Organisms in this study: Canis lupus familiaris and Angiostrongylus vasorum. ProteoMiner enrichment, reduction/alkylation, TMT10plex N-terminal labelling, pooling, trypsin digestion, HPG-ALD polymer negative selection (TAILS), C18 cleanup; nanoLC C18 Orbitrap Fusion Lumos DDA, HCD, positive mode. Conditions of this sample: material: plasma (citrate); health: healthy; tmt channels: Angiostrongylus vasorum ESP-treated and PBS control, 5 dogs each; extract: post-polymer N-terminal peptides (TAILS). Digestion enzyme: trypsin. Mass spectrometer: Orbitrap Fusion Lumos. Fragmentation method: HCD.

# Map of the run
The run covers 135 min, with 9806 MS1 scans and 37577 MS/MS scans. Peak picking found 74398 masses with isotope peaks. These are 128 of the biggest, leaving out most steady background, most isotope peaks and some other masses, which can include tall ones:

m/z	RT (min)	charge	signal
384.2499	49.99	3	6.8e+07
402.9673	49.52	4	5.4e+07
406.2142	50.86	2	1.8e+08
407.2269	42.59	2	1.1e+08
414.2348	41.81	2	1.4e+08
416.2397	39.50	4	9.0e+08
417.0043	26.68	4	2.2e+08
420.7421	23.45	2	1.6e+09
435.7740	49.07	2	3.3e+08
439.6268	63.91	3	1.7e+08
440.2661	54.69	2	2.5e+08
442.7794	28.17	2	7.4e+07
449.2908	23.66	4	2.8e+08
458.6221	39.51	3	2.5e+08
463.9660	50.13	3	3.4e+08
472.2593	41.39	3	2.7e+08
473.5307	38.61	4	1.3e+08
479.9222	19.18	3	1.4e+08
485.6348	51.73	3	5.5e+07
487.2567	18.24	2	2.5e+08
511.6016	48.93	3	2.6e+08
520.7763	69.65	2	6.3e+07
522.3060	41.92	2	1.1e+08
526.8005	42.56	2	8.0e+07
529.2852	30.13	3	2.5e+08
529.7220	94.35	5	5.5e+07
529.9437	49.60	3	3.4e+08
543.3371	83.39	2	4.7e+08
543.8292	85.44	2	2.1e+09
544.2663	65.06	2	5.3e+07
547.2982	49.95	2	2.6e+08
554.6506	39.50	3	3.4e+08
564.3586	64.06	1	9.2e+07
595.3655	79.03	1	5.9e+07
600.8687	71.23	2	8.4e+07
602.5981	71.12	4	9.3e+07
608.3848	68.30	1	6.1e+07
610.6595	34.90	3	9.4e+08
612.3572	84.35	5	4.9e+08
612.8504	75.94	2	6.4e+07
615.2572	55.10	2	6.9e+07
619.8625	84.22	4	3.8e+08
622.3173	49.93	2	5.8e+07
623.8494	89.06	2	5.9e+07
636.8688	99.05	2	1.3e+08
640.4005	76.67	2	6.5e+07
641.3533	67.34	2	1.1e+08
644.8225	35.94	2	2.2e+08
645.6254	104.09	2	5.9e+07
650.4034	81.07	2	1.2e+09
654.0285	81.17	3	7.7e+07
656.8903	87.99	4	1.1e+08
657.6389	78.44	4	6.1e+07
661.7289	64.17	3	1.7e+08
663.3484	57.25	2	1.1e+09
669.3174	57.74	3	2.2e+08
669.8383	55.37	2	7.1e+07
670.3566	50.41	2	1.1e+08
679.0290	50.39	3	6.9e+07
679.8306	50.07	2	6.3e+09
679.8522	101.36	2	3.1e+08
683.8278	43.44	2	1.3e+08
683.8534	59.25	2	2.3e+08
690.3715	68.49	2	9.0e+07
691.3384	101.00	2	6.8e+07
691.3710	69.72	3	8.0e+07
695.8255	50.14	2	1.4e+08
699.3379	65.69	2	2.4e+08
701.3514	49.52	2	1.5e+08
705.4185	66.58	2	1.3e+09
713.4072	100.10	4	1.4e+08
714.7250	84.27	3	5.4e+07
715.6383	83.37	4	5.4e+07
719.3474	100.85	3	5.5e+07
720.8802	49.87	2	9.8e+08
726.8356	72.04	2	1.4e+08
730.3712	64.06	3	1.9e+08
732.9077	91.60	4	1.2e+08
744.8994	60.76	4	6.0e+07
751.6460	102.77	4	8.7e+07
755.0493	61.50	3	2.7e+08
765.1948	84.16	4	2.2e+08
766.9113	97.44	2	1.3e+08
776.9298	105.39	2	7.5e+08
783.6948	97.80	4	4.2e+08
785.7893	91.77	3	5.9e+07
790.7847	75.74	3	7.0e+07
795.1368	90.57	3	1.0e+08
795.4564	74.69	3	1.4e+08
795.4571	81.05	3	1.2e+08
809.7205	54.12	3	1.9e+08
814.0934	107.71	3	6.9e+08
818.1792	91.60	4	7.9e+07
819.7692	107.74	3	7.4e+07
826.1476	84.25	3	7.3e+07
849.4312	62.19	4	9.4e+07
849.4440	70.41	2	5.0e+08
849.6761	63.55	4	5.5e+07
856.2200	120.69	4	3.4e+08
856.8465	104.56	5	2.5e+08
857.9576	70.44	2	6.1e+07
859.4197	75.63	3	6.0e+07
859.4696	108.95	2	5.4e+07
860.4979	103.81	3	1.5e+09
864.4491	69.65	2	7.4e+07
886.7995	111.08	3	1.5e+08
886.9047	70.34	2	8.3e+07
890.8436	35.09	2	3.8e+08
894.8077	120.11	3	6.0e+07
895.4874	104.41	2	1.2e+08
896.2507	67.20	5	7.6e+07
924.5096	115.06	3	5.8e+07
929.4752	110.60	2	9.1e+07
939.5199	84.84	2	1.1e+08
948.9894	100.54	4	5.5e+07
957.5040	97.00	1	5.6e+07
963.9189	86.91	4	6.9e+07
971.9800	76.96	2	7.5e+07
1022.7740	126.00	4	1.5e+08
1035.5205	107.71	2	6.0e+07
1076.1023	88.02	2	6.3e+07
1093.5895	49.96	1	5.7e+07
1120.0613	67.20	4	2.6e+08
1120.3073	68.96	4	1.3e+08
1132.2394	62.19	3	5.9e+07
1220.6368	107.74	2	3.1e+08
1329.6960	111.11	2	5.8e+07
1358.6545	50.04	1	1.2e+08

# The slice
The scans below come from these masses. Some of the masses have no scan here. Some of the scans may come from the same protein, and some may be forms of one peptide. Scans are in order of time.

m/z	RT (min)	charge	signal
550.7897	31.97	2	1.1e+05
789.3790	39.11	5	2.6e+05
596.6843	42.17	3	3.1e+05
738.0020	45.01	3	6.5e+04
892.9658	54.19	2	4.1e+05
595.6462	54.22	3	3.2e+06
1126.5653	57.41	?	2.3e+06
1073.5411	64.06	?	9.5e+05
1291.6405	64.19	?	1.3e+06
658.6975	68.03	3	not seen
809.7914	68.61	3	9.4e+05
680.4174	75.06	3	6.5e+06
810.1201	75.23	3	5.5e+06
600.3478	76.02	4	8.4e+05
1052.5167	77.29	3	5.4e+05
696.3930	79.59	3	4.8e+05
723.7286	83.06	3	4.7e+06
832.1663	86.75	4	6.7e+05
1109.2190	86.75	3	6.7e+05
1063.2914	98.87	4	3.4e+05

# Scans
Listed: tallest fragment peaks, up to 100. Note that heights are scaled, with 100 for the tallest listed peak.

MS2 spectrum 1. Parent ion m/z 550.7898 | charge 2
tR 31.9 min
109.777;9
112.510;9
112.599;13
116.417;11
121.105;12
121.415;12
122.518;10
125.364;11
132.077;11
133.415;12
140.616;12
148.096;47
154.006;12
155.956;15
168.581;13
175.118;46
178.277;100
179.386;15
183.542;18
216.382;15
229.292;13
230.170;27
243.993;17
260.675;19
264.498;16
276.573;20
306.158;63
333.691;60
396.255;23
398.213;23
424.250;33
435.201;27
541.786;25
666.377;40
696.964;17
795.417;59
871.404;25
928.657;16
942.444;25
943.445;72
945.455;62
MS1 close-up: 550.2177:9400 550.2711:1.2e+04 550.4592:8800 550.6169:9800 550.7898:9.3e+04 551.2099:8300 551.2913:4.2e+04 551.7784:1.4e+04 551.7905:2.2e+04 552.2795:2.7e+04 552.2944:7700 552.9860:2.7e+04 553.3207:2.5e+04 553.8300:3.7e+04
Assigned peaks:
y1 175.118
y2 306.158
y3 435.201
b2 424.250
b4 666.377
b4 2+ 333.691
b5 795.417
b5 2+ 398.213
a2 396.255
precursor-H2O 2+ 541.786
whole tag 230.170
Hits: {"(tmt)-GHLEEMR": 0.75, "something else": 0.25}

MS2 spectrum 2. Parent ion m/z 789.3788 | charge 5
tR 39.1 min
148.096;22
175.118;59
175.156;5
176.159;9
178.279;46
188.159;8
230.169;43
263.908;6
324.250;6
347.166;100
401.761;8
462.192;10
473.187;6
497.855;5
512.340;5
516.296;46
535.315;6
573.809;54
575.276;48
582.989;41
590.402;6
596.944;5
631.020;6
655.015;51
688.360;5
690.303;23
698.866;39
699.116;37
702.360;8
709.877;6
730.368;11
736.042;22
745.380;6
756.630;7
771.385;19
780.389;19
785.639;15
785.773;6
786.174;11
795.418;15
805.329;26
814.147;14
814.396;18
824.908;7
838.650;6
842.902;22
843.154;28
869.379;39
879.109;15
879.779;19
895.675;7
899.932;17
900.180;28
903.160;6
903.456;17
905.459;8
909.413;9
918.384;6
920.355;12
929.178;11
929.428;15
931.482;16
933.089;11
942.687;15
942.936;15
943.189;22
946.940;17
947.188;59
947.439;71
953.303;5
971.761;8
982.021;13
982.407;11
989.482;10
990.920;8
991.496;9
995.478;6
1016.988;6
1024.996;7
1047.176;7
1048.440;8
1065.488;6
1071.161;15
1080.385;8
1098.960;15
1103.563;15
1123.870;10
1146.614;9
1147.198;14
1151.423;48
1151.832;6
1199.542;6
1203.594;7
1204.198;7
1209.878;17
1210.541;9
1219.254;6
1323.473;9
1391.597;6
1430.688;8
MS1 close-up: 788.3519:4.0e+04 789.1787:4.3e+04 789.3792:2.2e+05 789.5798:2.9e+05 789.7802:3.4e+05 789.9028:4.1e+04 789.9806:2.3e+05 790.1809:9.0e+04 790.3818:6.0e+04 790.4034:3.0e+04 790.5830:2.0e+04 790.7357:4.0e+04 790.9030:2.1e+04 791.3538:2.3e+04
Assigned peaks:
y1 175.118
y3 347.166
y4 462.192
y5 575.276
y6 690.303
y7 805.329
y8 920.355
y9 1080.385
y10 1151.423
y12 1323.473
y14 2+ 869.379
y16 2+ 990.920
y17 2+ 1048.440
y18 2+ 1098.960
y21 3+ 933.089
b3 2+ 401.761
b5 2+ 516.296
b6 1146.614
b6 2+ 573.809
b9 3+ 582.989
b11 2+ 982.021
b11 3+ 655.015
b13 2+ 1103.563
b13 3+ 736.042
b17 3+ 931.482
y15-NH3 2+ 918.384
y16-NH3 2+ 982.407
precursor-H2O 5+ 785.773
int K(tmt)NDD 702.360
whole tag 230.169
Hits: {"(tmt)-SQK(tmt)NDDQK(tmt)DTDQDGK(tmt)GDAC(cam)DDDIDGDR": 0.99}

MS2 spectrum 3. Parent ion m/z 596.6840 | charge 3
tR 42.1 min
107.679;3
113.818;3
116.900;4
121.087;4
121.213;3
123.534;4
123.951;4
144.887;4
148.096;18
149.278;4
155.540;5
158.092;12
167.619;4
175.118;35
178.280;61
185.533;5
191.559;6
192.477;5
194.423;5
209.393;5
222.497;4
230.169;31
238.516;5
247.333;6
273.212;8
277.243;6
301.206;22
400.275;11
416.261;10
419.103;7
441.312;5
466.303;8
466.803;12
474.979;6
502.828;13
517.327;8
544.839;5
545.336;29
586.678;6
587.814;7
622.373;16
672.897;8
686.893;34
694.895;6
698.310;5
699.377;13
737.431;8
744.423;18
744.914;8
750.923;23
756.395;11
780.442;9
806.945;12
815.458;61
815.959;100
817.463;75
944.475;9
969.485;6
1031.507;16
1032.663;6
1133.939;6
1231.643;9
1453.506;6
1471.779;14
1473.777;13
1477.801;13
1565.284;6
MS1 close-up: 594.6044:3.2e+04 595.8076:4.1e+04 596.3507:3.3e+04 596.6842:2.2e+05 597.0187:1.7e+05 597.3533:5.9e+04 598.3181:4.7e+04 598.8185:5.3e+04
Assigned peaks:
y1 175.118
y3 416.261
y6 699.377
y7 756.395
y9 944.475
y10 1031.507
y11 2+ 694.895
y12 2+ 744.423
b1 301.206
b2 400.275
b5 2+ 466.303
b7 2+ 545.336
b9 2+ 622.373
b10 2+ 686.893
b11 2+ 750.923
y1-NH3 158.092
a1 273.212
whole tag 230.169
Hits: {"(tmt)-AVK(tmt)SSTGPGEQLR": 0.99}

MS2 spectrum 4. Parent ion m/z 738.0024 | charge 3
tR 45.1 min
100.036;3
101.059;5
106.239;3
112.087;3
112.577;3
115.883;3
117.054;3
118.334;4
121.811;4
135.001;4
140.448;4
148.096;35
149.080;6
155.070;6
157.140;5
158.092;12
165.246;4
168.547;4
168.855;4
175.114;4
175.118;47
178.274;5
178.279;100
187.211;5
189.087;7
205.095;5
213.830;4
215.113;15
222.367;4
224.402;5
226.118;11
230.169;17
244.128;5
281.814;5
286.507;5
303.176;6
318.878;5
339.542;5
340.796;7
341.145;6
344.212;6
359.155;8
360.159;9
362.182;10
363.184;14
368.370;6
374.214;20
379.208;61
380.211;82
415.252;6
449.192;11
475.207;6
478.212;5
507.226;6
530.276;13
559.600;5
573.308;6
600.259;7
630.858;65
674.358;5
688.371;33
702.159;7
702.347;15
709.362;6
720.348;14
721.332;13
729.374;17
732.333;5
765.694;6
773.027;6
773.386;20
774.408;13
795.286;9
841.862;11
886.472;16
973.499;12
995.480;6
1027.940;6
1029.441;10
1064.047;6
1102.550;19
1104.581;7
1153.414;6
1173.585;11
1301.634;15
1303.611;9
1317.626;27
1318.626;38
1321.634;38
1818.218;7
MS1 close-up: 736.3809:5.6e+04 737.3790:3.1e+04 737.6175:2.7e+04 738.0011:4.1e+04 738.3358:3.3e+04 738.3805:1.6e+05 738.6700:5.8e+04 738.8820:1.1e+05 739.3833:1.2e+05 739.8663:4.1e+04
Assigned peaks:
y1 175.118
y3 449.192
y6 795.286
y9 1153.414
y12 2+ 841.862
b1 344.212
b2 415.252
b3 530.276
b9 2+ 709.362
y1-NH3 158.092
imm. R-NH3 112.087
whole tag 230.169
Hits: {"(tmt)-NADGDK(tmt)WGDAC(cam)DNC(cam)R": 0.90}

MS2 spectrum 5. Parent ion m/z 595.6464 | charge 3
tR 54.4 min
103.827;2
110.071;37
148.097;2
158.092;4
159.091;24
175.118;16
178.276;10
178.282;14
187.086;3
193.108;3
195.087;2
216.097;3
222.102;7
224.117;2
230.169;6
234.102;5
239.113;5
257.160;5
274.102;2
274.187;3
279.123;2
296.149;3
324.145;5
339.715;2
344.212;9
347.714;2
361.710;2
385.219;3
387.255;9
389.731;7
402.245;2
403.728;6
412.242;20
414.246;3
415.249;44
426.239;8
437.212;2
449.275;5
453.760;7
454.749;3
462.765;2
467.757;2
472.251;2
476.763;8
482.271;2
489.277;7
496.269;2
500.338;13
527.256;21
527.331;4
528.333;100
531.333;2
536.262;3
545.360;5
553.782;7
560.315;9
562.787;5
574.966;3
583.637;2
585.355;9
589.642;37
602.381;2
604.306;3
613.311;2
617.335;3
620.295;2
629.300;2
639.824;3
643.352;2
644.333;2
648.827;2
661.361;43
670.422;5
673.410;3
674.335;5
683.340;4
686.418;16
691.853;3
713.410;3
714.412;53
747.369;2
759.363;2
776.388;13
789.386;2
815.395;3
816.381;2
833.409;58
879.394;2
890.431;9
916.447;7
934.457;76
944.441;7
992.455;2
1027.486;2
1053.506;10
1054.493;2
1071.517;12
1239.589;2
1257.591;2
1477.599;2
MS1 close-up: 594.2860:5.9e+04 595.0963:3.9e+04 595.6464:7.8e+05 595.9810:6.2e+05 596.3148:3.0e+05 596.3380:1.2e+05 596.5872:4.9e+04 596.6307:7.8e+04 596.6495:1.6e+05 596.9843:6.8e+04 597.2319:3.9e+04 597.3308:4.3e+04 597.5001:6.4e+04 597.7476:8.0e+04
Assigned peaks:
y1 175.118
y2 274.187
y3 402.245
y4 489.277
y5 560.315
y6 661.361
y7 776.388
y8 833.409
y9 934.457
y10 1071.517
y10 2+ 536.262
y11 1257.591
y11 2+ 629.300
b1 344.212
b2 415.249
b3 528.333
b4 714.412
b5 2+ 426.239
b6 2+ 476.763
b8 2+ 562.787
b9 2+ 613.311
b10 2+ 648.827
y1-NH3 158.092
y2-NH3 257.160
y3-NH3 385.219
y4-NH3 472.251
y6-H2O 643.352
y6-NH3 644.333
y7-NH3 759.363
y8-H2O 815.395
y8-NH3 816.381
y9-H2O 916.447
y10-H2O 1053.506
y10-NH3 1054.493
y10-H2O 2+ 527.256
y11-H2O 1239.589
y11-H2O 2+ 620.295
b6-H2O 2+ 467.757
b7-H2O 2+ 496.269
b8-H2O 2+ 553.782
b9-H2O 2+ 604.306
b10-H2O 2+ 639.824
b11-H2O 2+ 683.340
b12-H2O 2+ 747.369
a2 387.255
a3 500.338
a4 686.418
precursor-H2O 3+ 589.642
int SQ 216.097
int HT 239.113
int TGD 274.102
int WH-CO 296.149
int WH 324.145
imm. H 110.071
imm. W 159.091
whole tag 230.169
Hits: {"(tmt)-NALWHTGDTASQVR": 0.99}

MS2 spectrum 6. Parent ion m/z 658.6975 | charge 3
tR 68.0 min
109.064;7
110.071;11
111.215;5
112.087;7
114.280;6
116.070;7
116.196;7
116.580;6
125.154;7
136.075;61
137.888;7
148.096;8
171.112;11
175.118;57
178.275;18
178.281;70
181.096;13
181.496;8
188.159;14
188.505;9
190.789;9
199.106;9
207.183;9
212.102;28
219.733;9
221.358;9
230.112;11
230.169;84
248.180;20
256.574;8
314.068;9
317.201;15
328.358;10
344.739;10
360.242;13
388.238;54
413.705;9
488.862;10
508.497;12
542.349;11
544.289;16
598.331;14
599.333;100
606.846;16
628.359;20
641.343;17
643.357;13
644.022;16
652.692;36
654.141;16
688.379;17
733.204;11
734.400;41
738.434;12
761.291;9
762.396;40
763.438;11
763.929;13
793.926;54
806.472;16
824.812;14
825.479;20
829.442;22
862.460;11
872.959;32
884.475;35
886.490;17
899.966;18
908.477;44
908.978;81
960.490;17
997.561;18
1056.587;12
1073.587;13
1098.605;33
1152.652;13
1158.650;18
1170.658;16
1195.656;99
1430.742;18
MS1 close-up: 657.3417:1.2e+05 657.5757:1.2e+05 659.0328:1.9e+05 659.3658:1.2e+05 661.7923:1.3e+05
Assigned peaks:
y1 175.118
y10 2+ 606.846
y11 2+ 688.379
y13 2+ 793.926
y14 2+ 829.442
b1 317.201
b2 388.238
b4 599.333
b5 762.396
b7 960.490
b8 1073.587
b12 2+ 763.929
y4-NH3 544.289
y5-NH3 641.343
y7-NH3 884.475
y8-NH3 997.561
y9-NH3 1098.605
y10-NH3 1195.656
y10-NH3 2+ 598.331
a2 360.242
a5 734.400
precursor-H2O 3+ 652.692
int PT-CO 171.112
int PT-H2O 181.096
int PT 199.106
int PN 212.102
imm. R-NH3 112.087
imm. Y 136.075
whole tag 230.169
Hits: {"(tmt)-SAPNYPTISRPLIC(cam)R": 0.99}

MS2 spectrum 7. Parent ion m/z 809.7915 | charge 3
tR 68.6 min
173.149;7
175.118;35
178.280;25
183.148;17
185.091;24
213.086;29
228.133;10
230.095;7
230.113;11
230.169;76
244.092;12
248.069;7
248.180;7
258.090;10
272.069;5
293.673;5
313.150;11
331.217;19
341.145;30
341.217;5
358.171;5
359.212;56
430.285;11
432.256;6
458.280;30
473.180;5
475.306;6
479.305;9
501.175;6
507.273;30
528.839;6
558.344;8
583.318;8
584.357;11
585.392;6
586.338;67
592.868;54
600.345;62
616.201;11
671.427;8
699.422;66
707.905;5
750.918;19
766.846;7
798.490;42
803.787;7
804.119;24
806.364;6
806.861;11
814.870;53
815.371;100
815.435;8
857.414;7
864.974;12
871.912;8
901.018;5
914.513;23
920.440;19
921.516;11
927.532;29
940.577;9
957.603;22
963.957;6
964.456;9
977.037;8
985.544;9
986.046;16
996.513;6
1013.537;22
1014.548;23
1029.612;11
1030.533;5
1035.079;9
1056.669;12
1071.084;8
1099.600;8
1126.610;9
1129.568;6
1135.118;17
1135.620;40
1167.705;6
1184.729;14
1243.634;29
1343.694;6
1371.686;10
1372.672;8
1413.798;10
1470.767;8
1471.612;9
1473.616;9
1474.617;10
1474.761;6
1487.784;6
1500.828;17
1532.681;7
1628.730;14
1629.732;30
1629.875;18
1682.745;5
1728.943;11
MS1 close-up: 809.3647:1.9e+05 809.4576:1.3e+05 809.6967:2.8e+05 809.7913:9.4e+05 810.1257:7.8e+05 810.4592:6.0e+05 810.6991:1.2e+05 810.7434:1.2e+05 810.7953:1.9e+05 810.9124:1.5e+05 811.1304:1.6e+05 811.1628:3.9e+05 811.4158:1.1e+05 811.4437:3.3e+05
Assigned peaks:
y1 175.118
y4 432.256
y17 2+ 985.544
y18 2+ 1035.079
b1 359.212
b2 458.280
b3 586.338
b13 2+ 921.516
y17-NH3 2+ 977.037
a1 331.217
a2 430.285
a3 558.344
precursor-H2O 3+ 803.787
precursor-NH3 3+ 804.119
whole tag 230.169
y17 2+ iso1 986.046
Hits: {"(tmt)-EVQQVESGGELVK(tmt)PGGSLR": 0.30, "something else": 0.70}

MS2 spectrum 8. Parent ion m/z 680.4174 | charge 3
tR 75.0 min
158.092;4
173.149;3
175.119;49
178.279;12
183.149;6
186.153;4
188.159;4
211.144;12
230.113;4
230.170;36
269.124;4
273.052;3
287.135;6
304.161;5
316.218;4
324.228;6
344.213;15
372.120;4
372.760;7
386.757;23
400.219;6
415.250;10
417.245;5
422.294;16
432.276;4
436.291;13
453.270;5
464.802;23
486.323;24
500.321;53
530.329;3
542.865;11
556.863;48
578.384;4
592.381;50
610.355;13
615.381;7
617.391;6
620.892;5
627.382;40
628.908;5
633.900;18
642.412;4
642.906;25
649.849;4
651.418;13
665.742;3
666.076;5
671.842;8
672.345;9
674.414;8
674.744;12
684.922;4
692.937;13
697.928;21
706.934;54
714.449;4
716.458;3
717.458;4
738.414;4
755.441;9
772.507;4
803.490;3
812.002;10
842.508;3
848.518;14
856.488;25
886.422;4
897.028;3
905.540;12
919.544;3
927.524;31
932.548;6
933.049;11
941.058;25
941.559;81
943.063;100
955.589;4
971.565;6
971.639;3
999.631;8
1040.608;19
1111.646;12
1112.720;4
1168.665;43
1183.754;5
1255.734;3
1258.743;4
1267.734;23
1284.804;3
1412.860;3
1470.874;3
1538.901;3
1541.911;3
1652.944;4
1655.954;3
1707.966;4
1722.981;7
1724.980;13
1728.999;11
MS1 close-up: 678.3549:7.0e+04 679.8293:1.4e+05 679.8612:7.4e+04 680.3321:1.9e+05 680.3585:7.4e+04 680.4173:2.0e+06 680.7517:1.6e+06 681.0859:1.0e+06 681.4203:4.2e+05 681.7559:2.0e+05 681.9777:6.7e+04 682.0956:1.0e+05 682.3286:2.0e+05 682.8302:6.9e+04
Assigned peaks:
y1 175.119
y2 304.161
y3 417.245
y4 530.329
y5 627.382
y6 755.441
y7 856.488
y8 927.524
y9 1040.608
y10 1111.646
y11 1168.665
y12 1267.734
y14 2+ 848.518
b1 344.213
b2 415.250
b3 772.507
b3 2+ 386.757
b4 2+ 436.291
b5 2+ 464.802
b6 999.631
b6 2+ 500.321
b7 1112.720
b7 2+ 556.863
b8 1183.754
b8 2+ 592.381
b9 1284.804
b9 2+ 642.906
b10 1412.860
b10 2+ 706.934
b12 2+ 812.002
y1-NH3 158.092
y2-NH3 287.135
y3-NH3 400.219
y5-NH3 610.355
y6-NH3 738.414
b9-H2O 2+ 633.900
b10-H2O 2+ 697.928
b12-NH3 2+ 803.490
a1 316.218
a6 971.639
precursor-H2O 3+ 674.414
precursor-NH3 3+ 674.744
int PL-CO 183.149
int PL 211.144
int TQ 230.113
int PLL 324.228
int PLLE 453.270
whole tag 230.170
Hits: {"(tmt)-NAK(tmt)VGALATQPLLER": 0.99}

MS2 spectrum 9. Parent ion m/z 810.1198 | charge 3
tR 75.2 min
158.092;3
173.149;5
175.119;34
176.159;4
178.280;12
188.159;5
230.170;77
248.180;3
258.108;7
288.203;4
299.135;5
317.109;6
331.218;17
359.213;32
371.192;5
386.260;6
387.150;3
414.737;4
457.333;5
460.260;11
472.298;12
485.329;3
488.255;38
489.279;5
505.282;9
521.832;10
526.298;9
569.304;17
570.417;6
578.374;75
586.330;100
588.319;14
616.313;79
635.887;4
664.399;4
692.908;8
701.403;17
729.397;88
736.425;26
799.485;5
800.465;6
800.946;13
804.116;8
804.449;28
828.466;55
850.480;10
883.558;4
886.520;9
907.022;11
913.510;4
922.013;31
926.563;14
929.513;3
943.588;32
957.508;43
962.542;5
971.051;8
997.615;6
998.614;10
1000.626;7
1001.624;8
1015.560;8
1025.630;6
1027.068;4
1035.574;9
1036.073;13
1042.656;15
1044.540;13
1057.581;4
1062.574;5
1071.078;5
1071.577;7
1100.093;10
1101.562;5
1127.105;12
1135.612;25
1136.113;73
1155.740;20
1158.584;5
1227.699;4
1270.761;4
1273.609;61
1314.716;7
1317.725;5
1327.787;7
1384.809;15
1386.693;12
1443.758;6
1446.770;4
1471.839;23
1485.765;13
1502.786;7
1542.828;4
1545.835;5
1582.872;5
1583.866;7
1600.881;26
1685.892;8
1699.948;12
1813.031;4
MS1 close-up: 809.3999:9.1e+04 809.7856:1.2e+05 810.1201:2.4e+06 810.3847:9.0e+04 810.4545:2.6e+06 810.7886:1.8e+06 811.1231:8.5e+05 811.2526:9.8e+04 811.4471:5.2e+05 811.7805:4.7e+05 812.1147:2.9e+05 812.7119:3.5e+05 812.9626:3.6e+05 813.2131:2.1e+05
Assigned peaks:
y1 175.119
y2 288.203
y5 489.279
y7 943.588
y7 2+ 472.298
y8 1042.656
y8 2+ 521.832
y9 1155.740
y9 2+ 578.374
y18 2+ 1035.574
b1 359.213
b10 1273.609
b11 1386.693
b12 1485.765
b13 2+ 922.013
b17 2+ 1071.078
y1-NH3 158.092
y7-NH3 926.563
y8-NH3 1025.630
y18-NH3 2+ 1027.068
b17-NH3 2+ 1062.574
a1 331.218
precursor-H2O 3+ 804.116
precursor-NH3 3+ 804.449
int PGGS 299.135
int LVK(tmt) 570.417
whole tag 230.170
y18 2+ iso1 1036.073
b17 2+ iso1 1071.577
Hits: {"(tmt)-EVQQ(deam)VESGGELVK(tmt)PGGSLR": 0.80, "(tmt)-EVQ(deam)QVESGGELVK(tmt)PGGSLR": 0.10}
Localization is not certain.

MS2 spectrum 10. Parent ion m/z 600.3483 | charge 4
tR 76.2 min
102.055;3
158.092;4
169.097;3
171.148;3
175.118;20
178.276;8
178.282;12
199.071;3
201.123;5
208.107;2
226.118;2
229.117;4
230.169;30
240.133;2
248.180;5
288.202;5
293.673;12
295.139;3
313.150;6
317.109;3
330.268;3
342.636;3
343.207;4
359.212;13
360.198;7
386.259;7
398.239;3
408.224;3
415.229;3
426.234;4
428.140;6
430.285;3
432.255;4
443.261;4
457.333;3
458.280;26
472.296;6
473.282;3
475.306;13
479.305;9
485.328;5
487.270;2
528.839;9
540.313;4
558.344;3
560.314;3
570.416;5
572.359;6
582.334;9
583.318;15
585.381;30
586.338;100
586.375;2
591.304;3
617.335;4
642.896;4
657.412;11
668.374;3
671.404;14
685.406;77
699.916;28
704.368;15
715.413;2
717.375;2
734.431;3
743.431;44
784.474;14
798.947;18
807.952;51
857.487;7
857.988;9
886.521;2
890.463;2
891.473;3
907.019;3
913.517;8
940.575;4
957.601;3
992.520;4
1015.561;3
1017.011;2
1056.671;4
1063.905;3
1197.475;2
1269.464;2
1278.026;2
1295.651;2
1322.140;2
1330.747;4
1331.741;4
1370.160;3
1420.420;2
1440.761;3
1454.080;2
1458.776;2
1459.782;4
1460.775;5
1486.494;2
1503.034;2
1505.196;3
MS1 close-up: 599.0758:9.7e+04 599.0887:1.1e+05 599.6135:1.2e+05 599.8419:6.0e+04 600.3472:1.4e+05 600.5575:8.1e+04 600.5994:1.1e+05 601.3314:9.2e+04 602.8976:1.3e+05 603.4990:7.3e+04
Assigned peaks:
y1 175.118
y2 288.202
y4 432.255
y7 957.601
y7 2+ 479.305
y8 1056.671
y8 2+ 528.839
y9 2+ 585.381
y10 2+ 642.896
y11 2+ 671.404
y12 2+ 699.916
y13 2+ 743.431
y14 2+ 807.952
y15 2+ 857.487
y16 2+ 907.019
b1 359.212
b2 458.280
b3 586.338
b4 685.406
b5 784.474
b6 913.517
y1-NH3 158.092
y4-NH3 415.229
y6-H2O 582.334
y6-NH3 583.318
y7-NH3 940.575
y13-H2O 2+ 734.431
y14-H2O 2+ 798.947
b4-NH3 668.374
a2 430.285
a3 558.344
a4 657.412
int PA 169.097
int SL 201.123
int PAG 226.118
int VE 229.117
int PAGS 313.150
int SGGD 317.109
int PAGSL 426.234
int VK(tmt) 457.333
int LVK(tmt) 570.416
imm. E 102.055
whole tag 230.169
y15 2+ iso1 857.988
Hits: {"(tmt)-EVQVVESGGDLVK(tmt)PAGSLR": 0.75, "something else": 0.25}

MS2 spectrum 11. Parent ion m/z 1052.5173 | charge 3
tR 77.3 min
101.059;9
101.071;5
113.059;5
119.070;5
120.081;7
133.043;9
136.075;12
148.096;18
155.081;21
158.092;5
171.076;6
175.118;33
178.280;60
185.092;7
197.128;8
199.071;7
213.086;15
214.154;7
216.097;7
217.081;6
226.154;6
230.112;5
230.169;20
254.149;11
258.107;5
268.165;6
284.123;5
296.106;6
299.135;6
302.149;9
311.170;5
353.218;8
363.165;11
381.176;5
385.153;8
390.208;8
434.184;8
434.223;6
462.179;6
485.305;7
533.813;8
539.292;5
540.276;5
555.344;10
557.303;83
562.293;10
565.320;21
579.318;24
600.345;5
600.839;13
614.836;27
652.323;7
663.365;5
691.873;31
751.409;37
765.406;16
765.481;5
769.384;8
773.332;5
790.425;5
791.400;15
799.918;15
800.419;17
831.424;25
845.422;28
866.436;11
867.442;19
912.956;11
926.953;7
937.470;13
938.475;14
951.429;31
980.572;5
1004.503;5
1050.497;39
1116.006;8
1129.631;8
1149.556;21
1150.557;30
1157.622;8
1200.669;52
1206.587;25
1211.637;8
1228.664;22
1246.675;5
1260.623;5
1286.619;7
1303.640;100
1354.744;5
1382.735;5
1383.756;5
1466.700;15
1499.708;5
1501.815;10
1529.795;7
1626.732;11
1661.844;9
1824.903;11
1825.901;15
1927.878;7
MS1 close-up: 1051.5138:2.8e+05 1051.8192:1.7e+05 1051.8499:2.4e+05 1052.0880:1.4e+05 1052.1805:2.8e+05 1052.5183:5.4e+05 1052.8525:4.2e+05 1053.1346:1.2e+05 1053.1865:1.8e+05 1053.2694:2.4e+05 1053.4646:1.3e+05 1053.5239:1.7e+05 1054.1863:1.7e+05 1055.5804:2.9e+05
Assigned peaks:
y1 175.118
y4 390.208
y6 562.293
y8 791.400
y9 951.429
y10 1050.497
y11 1149.556
y12 1206.587
y13 1303.640
y13 2+ 652.323
y14 1466.700
y15 1626.732
y18 1927.878
b8 1157.622
b8 2+ 579.318
b9 1228.664
b9 2+ 614.836
b10 2+ 663.365
b11 1382.735
b11 2+ 691.873
b12 1529.795
b12 2+ 765.406
b13 2+ 845.422
b14 2+ 926.953
y1-NH3 158.092
y13-NH3 1286.619
b3-NH3 555.344
b5-NH3 765.481
b7-NH3 980.572
b9-NH3 1211.637
a8 1129.631
a9 1200.669
a11 1354.744
a12 1501.815
int PG 155.081
int SQ 216.097
int TQ 230.112
int PGV 254.149
int PGF 302.149
int PGVV 353.218
int PGFC(cam) 462.179
imm. Q 101.071
imm. F 120.081
imm. C(cam) 133.043
imm. Y 136.075
whole tag 230.169
y11 iso1 1150.557
Hits: {"(tmt)-SVRPLSQC(cam)APGFC(cam)YPGVVC(cam)TQTASGAR": 0.99}

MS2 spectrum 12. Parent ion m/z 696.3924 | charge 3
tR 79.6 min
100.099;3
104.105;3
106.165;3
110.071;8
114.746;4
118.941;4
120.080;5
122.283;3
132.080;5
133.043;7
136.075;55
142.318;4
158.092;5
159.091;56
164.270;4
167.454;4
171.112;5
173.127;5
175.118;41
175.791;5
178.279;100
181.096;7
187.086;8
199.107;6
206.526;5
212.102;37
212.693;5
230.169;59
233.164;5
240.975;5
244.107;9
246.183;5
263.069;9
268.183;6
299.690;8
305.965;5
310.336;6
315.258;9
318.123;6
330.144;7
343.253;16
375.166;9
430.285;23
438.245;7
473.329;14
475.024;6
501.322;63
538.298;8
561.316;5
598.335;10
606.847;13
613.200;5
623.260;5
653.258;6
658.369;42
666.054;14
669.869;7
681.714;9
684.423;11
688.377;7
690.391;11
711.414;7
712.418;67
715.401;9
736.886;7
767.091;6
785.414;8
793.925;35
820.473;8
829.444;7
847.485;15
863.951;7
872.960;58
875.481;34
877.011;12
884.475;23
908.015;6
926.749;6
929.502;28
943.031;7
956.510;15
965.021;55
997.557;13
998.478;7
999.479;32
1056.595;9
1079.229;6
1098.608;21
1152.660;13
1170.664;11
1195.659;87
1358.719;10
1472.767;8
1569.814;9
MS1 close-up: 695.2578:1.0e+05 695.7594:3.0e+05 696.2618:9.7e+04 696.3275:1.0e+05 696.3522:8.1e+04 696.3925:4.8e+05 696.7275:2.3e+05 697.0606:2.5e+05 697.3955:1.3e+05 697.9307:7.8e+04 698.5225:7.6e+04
Compared with scan 6, the neutral mass is about 113.08 Da heavier. Shared peaks include that scan's y1, y10 2+, y11 2+, y13 2+ and y14 2+. Moved by the same mass, divided by the ion's charge: that scan's b1 to 430.285 (b2 here), b2 to 501.322 (b3 here), b4 to 712.418 (b5 here), b5 to 875.481 (b6 here), b12 2+ to 820.473 (b13 2+ here).
Assigned peaks:
y1 175.118
y4 561.316
y5 658.369
y10 2+ 606.847
y11 2+ 688.377
y13 2+ 793.925
y14 2+ 829.444
y15 2+ 872.960
b1 343.253
b2 430.285
b3 501.322
b5 712.418
b6 875.481
b11 2+ 715.401
b13 2+ 820.473
b14 2+ 877.011
y1-NH3 158.092
y2-NH3 318.123
y7-NH3 884.475
y8-NH3 997.557
y9-NH3 1098.608
y10-NH3 1195.659
y10-NH3 2+ 598.335
y11-NH3 1358.719
y12-NH3 1472.767
y12-NH3 2+ 736.886
y13-NH3 1569.814
y13-NH3 2+ 785.414
y15-H2O 2+ 863.951
a1 315.258
a3 473.329
a5 684.423
a6 847.485
precursor-H2O 3+ 690.391
int PT-CO 171.112
int PT-H2O 181.096
int PT 199.107
int PN 212.102
int PNY 375.166
imm. C(cam) 133.043
imm. Y 136.075
whole tag 230.169
Hits: {"(tmt)-LSAPNYPTISRPLIC(cam)R": 0.99}

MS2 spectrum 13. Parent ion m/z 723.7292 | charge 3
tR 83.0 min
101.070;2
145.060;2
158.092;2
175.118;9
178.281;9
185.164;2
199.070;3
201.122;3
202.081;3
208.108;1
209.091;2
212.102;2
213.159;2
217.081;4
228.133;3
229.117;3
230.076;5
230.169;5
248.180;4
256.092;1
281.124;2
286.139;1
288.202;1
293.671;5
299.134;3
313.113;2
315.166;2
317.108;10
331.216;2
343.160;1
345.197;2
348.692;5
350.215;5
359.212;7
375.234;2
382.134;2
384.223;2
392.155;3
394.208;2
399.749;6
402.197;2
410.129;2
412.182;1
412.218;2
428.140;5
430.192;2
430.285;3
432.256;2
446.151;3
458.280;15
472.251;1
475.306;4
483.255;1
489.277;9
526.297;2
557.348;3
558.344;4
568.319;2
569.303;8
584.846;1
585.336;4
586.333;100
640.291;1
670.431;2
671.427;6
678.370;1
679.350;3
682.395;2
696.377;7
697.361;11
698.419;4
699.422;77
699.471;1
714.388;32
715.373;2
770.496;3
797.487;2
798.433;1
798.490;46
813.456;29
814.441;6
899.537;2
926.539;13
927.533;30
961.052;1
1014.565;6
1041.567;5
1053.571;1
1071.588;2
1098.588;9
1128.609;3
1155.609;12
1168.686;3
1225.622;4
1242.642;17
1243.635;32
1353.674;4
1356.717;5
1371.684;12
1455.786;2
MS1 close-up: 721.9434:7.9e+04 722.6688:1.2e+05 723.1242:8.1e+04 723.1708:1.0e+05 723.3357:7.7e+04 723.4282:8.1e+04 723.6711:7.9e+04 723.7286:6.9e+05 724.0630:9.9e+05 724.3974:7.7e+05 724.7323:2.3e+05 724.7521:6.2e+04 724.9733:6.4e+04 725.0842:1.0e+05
Assigned peaks:
y1 175.118
y2 288.202
y3 375.234
y4 432.256
y5 489.277
y6 586.333
y6 2+ 293.671
y7 814.441
y13 1356.717
b5 813.456
y1-NH3 158.092
y5-NH3 472.251
y6-NH3 569.303
b3-NH3 568.319
int SGG 202.081
int PGG 212.102
int PGGS 299.134
int GGSL 315.166
int PGGSL 412.218
imm. Q 101.070
whole tag 230.169
Hits: {"(tmt)-VQQVESGGELVK(succ)PGGSLR": 0.35, "(tmt)-VQQVESGGEVLK(succ)PGGSLR": 0.05, "something else": 0.60}
The peaks leave doubt about the order of one residue pair.

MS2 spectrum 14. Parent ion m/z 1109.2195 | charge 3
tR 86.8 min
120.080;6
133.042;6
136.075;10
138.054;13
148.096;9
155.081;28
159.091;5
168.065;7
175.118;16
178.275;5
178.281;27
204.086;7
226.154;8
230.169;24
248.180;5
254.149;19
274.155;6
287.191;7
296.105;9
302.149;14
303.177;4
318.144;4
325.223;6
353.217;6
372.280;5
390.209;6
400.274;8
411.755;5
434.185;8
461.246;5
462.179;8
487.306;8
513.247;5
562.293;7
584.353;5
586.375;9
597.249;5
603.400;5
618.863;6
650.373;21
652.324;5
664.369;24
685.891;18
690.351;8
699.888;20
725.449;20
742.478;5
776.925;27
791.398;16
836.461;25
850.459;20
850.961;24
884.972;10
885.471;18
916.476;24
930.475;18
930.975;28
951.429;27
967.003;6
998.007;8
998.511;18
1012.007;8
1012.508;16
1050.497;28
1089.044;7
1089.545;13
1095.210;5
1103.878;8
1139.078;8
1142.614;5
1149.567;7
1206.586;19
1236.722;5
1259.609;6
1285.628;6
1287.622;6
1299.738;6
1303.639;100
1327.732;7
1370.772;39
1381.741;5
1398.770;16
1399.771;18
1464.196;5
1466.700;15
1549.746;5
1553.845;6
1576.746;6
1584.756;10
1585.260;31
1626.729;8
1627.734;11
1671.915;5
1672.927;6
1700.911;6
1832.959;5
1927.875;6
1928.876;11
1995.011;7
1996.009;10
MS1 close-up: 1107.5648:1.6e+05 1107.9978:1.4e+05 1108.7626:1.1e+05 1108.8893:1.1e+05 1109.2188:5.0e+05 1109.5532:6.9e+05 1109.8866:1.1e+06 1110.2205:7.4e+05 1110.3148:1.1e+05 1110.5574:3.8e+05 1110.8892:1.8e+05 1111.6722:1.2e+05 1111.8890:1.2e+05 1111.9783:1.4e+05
Compared with scan 11, the neutral mass is about 170.11 Da heavier. Recurring here: scan 11's y10, y11, y12, y13, y13 2+, y14, y15 and y18. Shifted by that mass, divided by the ion's charge: that scan's b8 to 1327.732 (b10 here), b8 2+ to 664.369 (b10 2+ here), b9 to 1398.770 (b11 here), b9 2+ to 699.888 (b11 2+ here), b11 2+ to 776.925 (b13 2+ here).
Assigned peaks:
y1 175.118
y3 303.177
y4 390.209
y5 461.246
y6 562.293
y7 690.351
y8 791.398
y9 951.429
y10 1050.497
y11 1149.567
y12 1206.586
y13 1303.639
y13 2+ 652.324
y14 1466.700
y15 1626.729
y18 1927.875
b1 287.191
b2 400.274
b3 487.306
b4 586.375
b5 742.478
b9 2+ 584.353
b10 1327.732
b10 2+ 664.369
b11 1398.770
b11 2+ 699.888
b13 2+ 776.925
b14 2+ 850.459
b15 2+ 930.475
b16 2+ 1012.007
b18 2+ 1089.044
y13-H2O 1285.628
b5-NH3 725.449
b6-NH3 2+ 411.755
b11-NH3 1381.741
b21-NH3 2+ 1259.609
a2 372.280
a10 1299.738
a11 1370.772
int PG 155.081
int PGV 254.149
int PGF 302.149
int YPG 318.144
int PGVV 353.217
int PGFC(cam) 462.179
int PGVVC(cam) 513.247
imm. F 120.080
imm. C(cam) 133.042
imm. Y 136.075
whole tag 230.169
b14 2+ iso1 850.961
b15 2+ iso1 930.975
b16 2+ iso1 1012.508
b18 2+ iso1 1089.545
b11 iso1 1399.771
y15 iso1 1627.734
y18 iso1 1928.876
Hits: {"(tmt)-GLSVRPLSQC(cam)APGFC(cam)YPGVVC(cam)TQTASGAR": 0.99}

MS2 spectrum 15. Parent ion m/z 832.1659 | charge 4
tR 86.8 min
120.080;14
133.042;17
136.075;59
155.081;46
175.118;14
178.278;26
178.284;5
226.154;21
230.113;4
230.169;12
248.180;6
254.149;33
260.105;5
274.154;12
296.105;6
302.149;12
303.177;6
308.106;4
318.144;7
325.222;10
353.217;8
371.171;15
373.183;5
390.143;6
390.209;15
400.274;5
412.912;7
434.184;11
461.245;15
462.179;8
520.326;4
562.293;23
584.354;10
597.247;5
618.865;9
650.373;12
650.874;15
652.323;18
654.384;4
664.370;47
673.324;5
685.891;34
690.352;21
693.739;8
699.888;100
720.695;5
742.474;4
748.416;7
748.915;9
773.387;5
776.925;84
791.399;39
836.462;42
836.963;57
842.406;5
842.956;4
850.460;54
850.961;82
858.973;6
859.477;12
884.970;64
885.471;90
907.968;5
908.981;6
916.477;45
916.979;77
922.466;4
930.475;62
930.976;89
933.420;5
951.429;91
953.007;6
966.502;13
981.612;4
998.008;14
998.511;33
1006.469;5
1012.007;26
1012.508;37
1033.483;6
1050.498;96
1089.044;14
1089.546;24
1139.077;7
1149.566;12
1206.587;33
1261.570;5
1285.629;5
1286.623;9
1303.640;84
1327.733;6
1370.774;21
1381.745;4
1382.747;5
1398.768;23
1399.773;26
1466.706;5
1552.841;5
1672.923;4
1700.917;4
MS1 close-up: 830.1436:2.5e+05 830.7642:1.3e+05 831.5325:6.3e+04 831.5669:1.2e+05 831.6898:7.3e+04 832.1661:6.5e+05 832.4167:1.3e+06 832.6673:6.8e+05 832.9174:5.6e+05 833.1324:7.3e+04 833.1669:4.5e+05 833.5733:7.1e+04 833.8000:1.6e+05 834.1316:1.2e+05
The same neutral mass as scan 14, at another charge and at about the same time. Recurring here: that scan's y8, y9, y10, y11, y12, y13, y13 2+ and y14.
Assigned peaks:
y1 175.118
y3 303.177
y4 390.209
y5 461.245
y6 562.293
y7 690.352
y8 791.399
y9 951.429
y10 1050.498
y11 1149.566
y12 1206.587
y13 1303.640
y13 2+ 652.323
y14 1466.706
b2 400.274
b5 742.474
b8 2+ 520.326
b9 2+ 584.354
b10 1327.733
b10 2+ 664.370
b11 1398.768
b11 2+ 699.888
b12 2+ 748.416
b13 1552.841
b13 2+ 776.925
b14 2+ 850.460
b15 2+ 930.475
b16 2+ 1012.007
b18 2+ 1089.044
y4-NH3 373.183
y7-NH3 673.324
y8-H2O 773.387
y9-H2O 933.420
y13-H2O 1285.629
y13-NH3 1286.623
b11-NH3 1381.745
a11 1370.774
int PG 155.081
int TQ 230.113
int PGV 254.149
int VC(cam) 260.105
int PGF 302.149
int FC(cam) 308.106
int YPG 318.144
int PGVV 353.217
int C(cam)TQ 390.143
int PGFC(cam) 462.179
imm. F 120.080
imm. C(cam) 133.042
imm. Y 136.075
whole tag 230.169
b12 2+ iso1 748.915
b14 2+ iso1 850.961
b15 2+ iso1 930.976
b16 2+ iso1 1012.508
b18 2+ iso1 1089.546
b11-NH3 iso1 1382.747
b11 iso1 1399.773
Hits: {"(tmt)-GLSVRPLSQC(cam)APGFC(cam)YPGVVC(cam)TQTASGAR": 0.99}

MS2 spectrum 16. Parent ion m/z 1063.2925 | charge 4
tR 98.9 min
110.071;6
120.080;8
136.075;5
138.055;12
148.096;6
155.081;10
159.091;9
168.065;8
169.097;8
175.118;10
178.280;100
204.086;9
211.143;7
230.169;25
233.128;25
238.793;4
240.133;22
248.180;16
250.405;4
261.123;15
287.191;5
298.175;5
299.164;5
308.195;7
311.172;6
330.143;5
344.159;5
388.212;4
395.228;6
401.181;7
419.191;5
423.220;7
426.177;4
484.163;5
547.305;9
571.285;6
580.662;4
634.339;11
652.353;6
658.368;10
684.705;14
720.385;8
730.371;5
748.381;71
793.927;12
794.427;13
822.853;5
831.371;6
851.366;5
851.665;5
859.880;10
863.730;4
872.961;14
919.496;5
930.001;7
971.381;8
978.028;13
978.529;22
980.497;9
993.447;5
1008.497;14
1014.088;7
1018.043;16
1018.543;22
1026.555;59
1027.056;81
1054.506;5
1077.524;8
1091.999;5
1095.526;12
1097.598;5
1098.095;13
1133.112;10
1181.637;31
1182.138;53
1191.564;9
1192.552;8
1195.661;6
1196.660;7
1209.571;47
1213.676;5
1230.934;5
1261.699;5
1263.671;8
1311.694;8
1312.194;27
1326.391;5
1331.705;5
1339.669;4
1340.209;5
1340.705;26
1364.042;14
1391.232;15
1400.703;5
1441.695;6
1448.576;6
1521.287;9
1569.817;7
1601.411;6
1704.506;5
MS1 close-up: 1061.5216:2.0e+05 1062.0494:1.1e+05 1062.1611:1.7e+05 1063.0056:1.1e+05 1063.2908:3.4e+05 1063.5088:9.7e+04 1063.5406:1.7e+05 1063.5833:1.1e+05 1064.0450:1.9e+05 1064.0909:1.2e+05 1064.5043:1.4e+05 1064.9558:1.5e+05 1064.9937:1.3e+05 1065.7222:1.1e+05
Assigned peaks:
y1 175.118
y5 658.368
y13 2+ 793.927
y15 2+ 872.961
y17 2+ 978.028
y17 3+ 652.353
y18 2+ 1026.555
y18 3+ 684.705
y20 2+ 1097.598
y21 2+ 1133.112
y22 2+ 1181.637
y24 2+ 1311.694
y25 2+ 1340.209
b1 287.191
b3 547.305
b4 634.339
b5 748.381
b7 1008.497
b8 1095.526
b9 1209.571
y10-NH3 1195.661
y13-NH3 1569.817
y18-NH3 2+ 1018.043
b5-H2O 730.371
b8-H2O 1077.524
b9-H2O 1191.564
b9-NH3 1192.552
a5 720.385
a7 980.497
int PAA 240.133
int PLS 298.175
int PPL 308.195
int PAAA 311.172
int PPLS 395.228
int PYTG 419.191
int PYPAAA 571.285
imm. Y 136.075
whole tag 230.169
y13 2+ iso1 794.427
y17 2+ iso1 978.529
y18-NH3 2+ iso1 1018.543
y18 2+ iso1 1027.056
y20 2+ iso1 1098.095
y22 2+ iso1 1182.138
y10-NH3 iso1 1196.660
y24 2+ iso1 1312.194
y25 2+ iso1 1340.705
Hits: {"(tmt)-GPYSNPYSNPYTGPYPAAAPPLSAPNYPTISRPLIC(cam)R with an M+1 precursor": 0.99}

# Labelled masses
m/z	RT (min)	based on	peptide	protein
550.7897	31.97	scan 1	(tmt)-GHLEEMR (uncertain)	APOE, if the peptide is right
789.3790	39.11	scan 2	(tmt)-SQK(tmt)NDDQK(tmt)DTDQDGK(tmt)GDAC(cam)DDDIDGDR	COMP
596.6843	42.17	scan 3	(tmt)-AVK(tmt)SSTGPGEQLR	COMP
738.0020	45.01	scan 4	(tmt)-NADGDK(tmt)WGDAC(cam)DNC(cam)R	COMP
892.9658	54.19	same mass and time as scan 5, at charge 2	(tmt)-NALWHTGDTASQVR	COMP
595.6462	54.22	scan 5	(tmt)-NALWHTGDTASQVR	COMP
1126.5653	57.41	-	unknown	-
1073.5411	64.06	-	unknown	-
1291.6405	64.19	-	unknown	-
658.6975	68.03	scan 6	(tmt)-SAPNYPTISRPLIC(cam)R	FBLN5
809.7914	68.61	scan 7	(tmt)-EVQQVESGGELVK(tmt)PGGSLR (only a guess)	Ig-like domain-containing protein (A0A8I3PWK4), if the peptide is right
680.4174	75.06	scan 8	(tmt)-NAK(tmt)VGALATQPLLER	APOE
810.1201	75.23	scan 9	(tmt)-EVQQ(deam)VESGGELVK(tmt)PGGSLR (site uncertain)	Ig-like domain-containing protein (A0A8I3PWK4)
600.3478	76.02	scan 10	(tmt)-EVQVVESGGDLVK(tmt)PAGSLR (uncertain)	-
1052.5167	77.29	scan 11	(tmt)-SVRPLSQC(cam)APGFC(cam)YPGVVC(cam)TQTASGAR	COMP
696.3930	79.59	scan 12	(tmt)-LSAPNYPTISRPLIC(cam)R	FBLN5
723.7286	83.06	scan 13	(tmt)-VQQVESGGELVK(succ)PGGSLR (only a guess)	Ig-like domain-containing protein (A0A8I3PWK4), if the peptide is right
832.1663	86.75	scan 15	(tmt)-GLSVRPLSQC(cam)APGFC(cam)YPGVVC(cam)TQTASGAR	COMP
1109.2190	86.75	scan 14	(tmt)-GLSVRPLSQC(cam)APGFC(cam)YPGVVC(cam)TQTASGAR	COMP
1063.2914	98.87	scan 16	(tmt)-GPYSNPYSNPYTGPYPAAAPPLSAPNYPTISRPLIC(cam)R with an M+1 precursor	FBLN5

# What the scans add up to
- Scans 2, 3, 4, 5, 11, 14 and 15: 6 peptides of Cartilage oligomeric matrix protein (COMP, A0A8C0TII3, Canis lupus). These scans cover residues 81-109, 337-378 and 638-664 of its 850 residues.
- Scans 6, 12 and 16: 3 peptides of Fibulin-5 (FBLN5, A0A8C0M0J8, Canis lupus). These scans cover residues 78-114 of its 448 residues.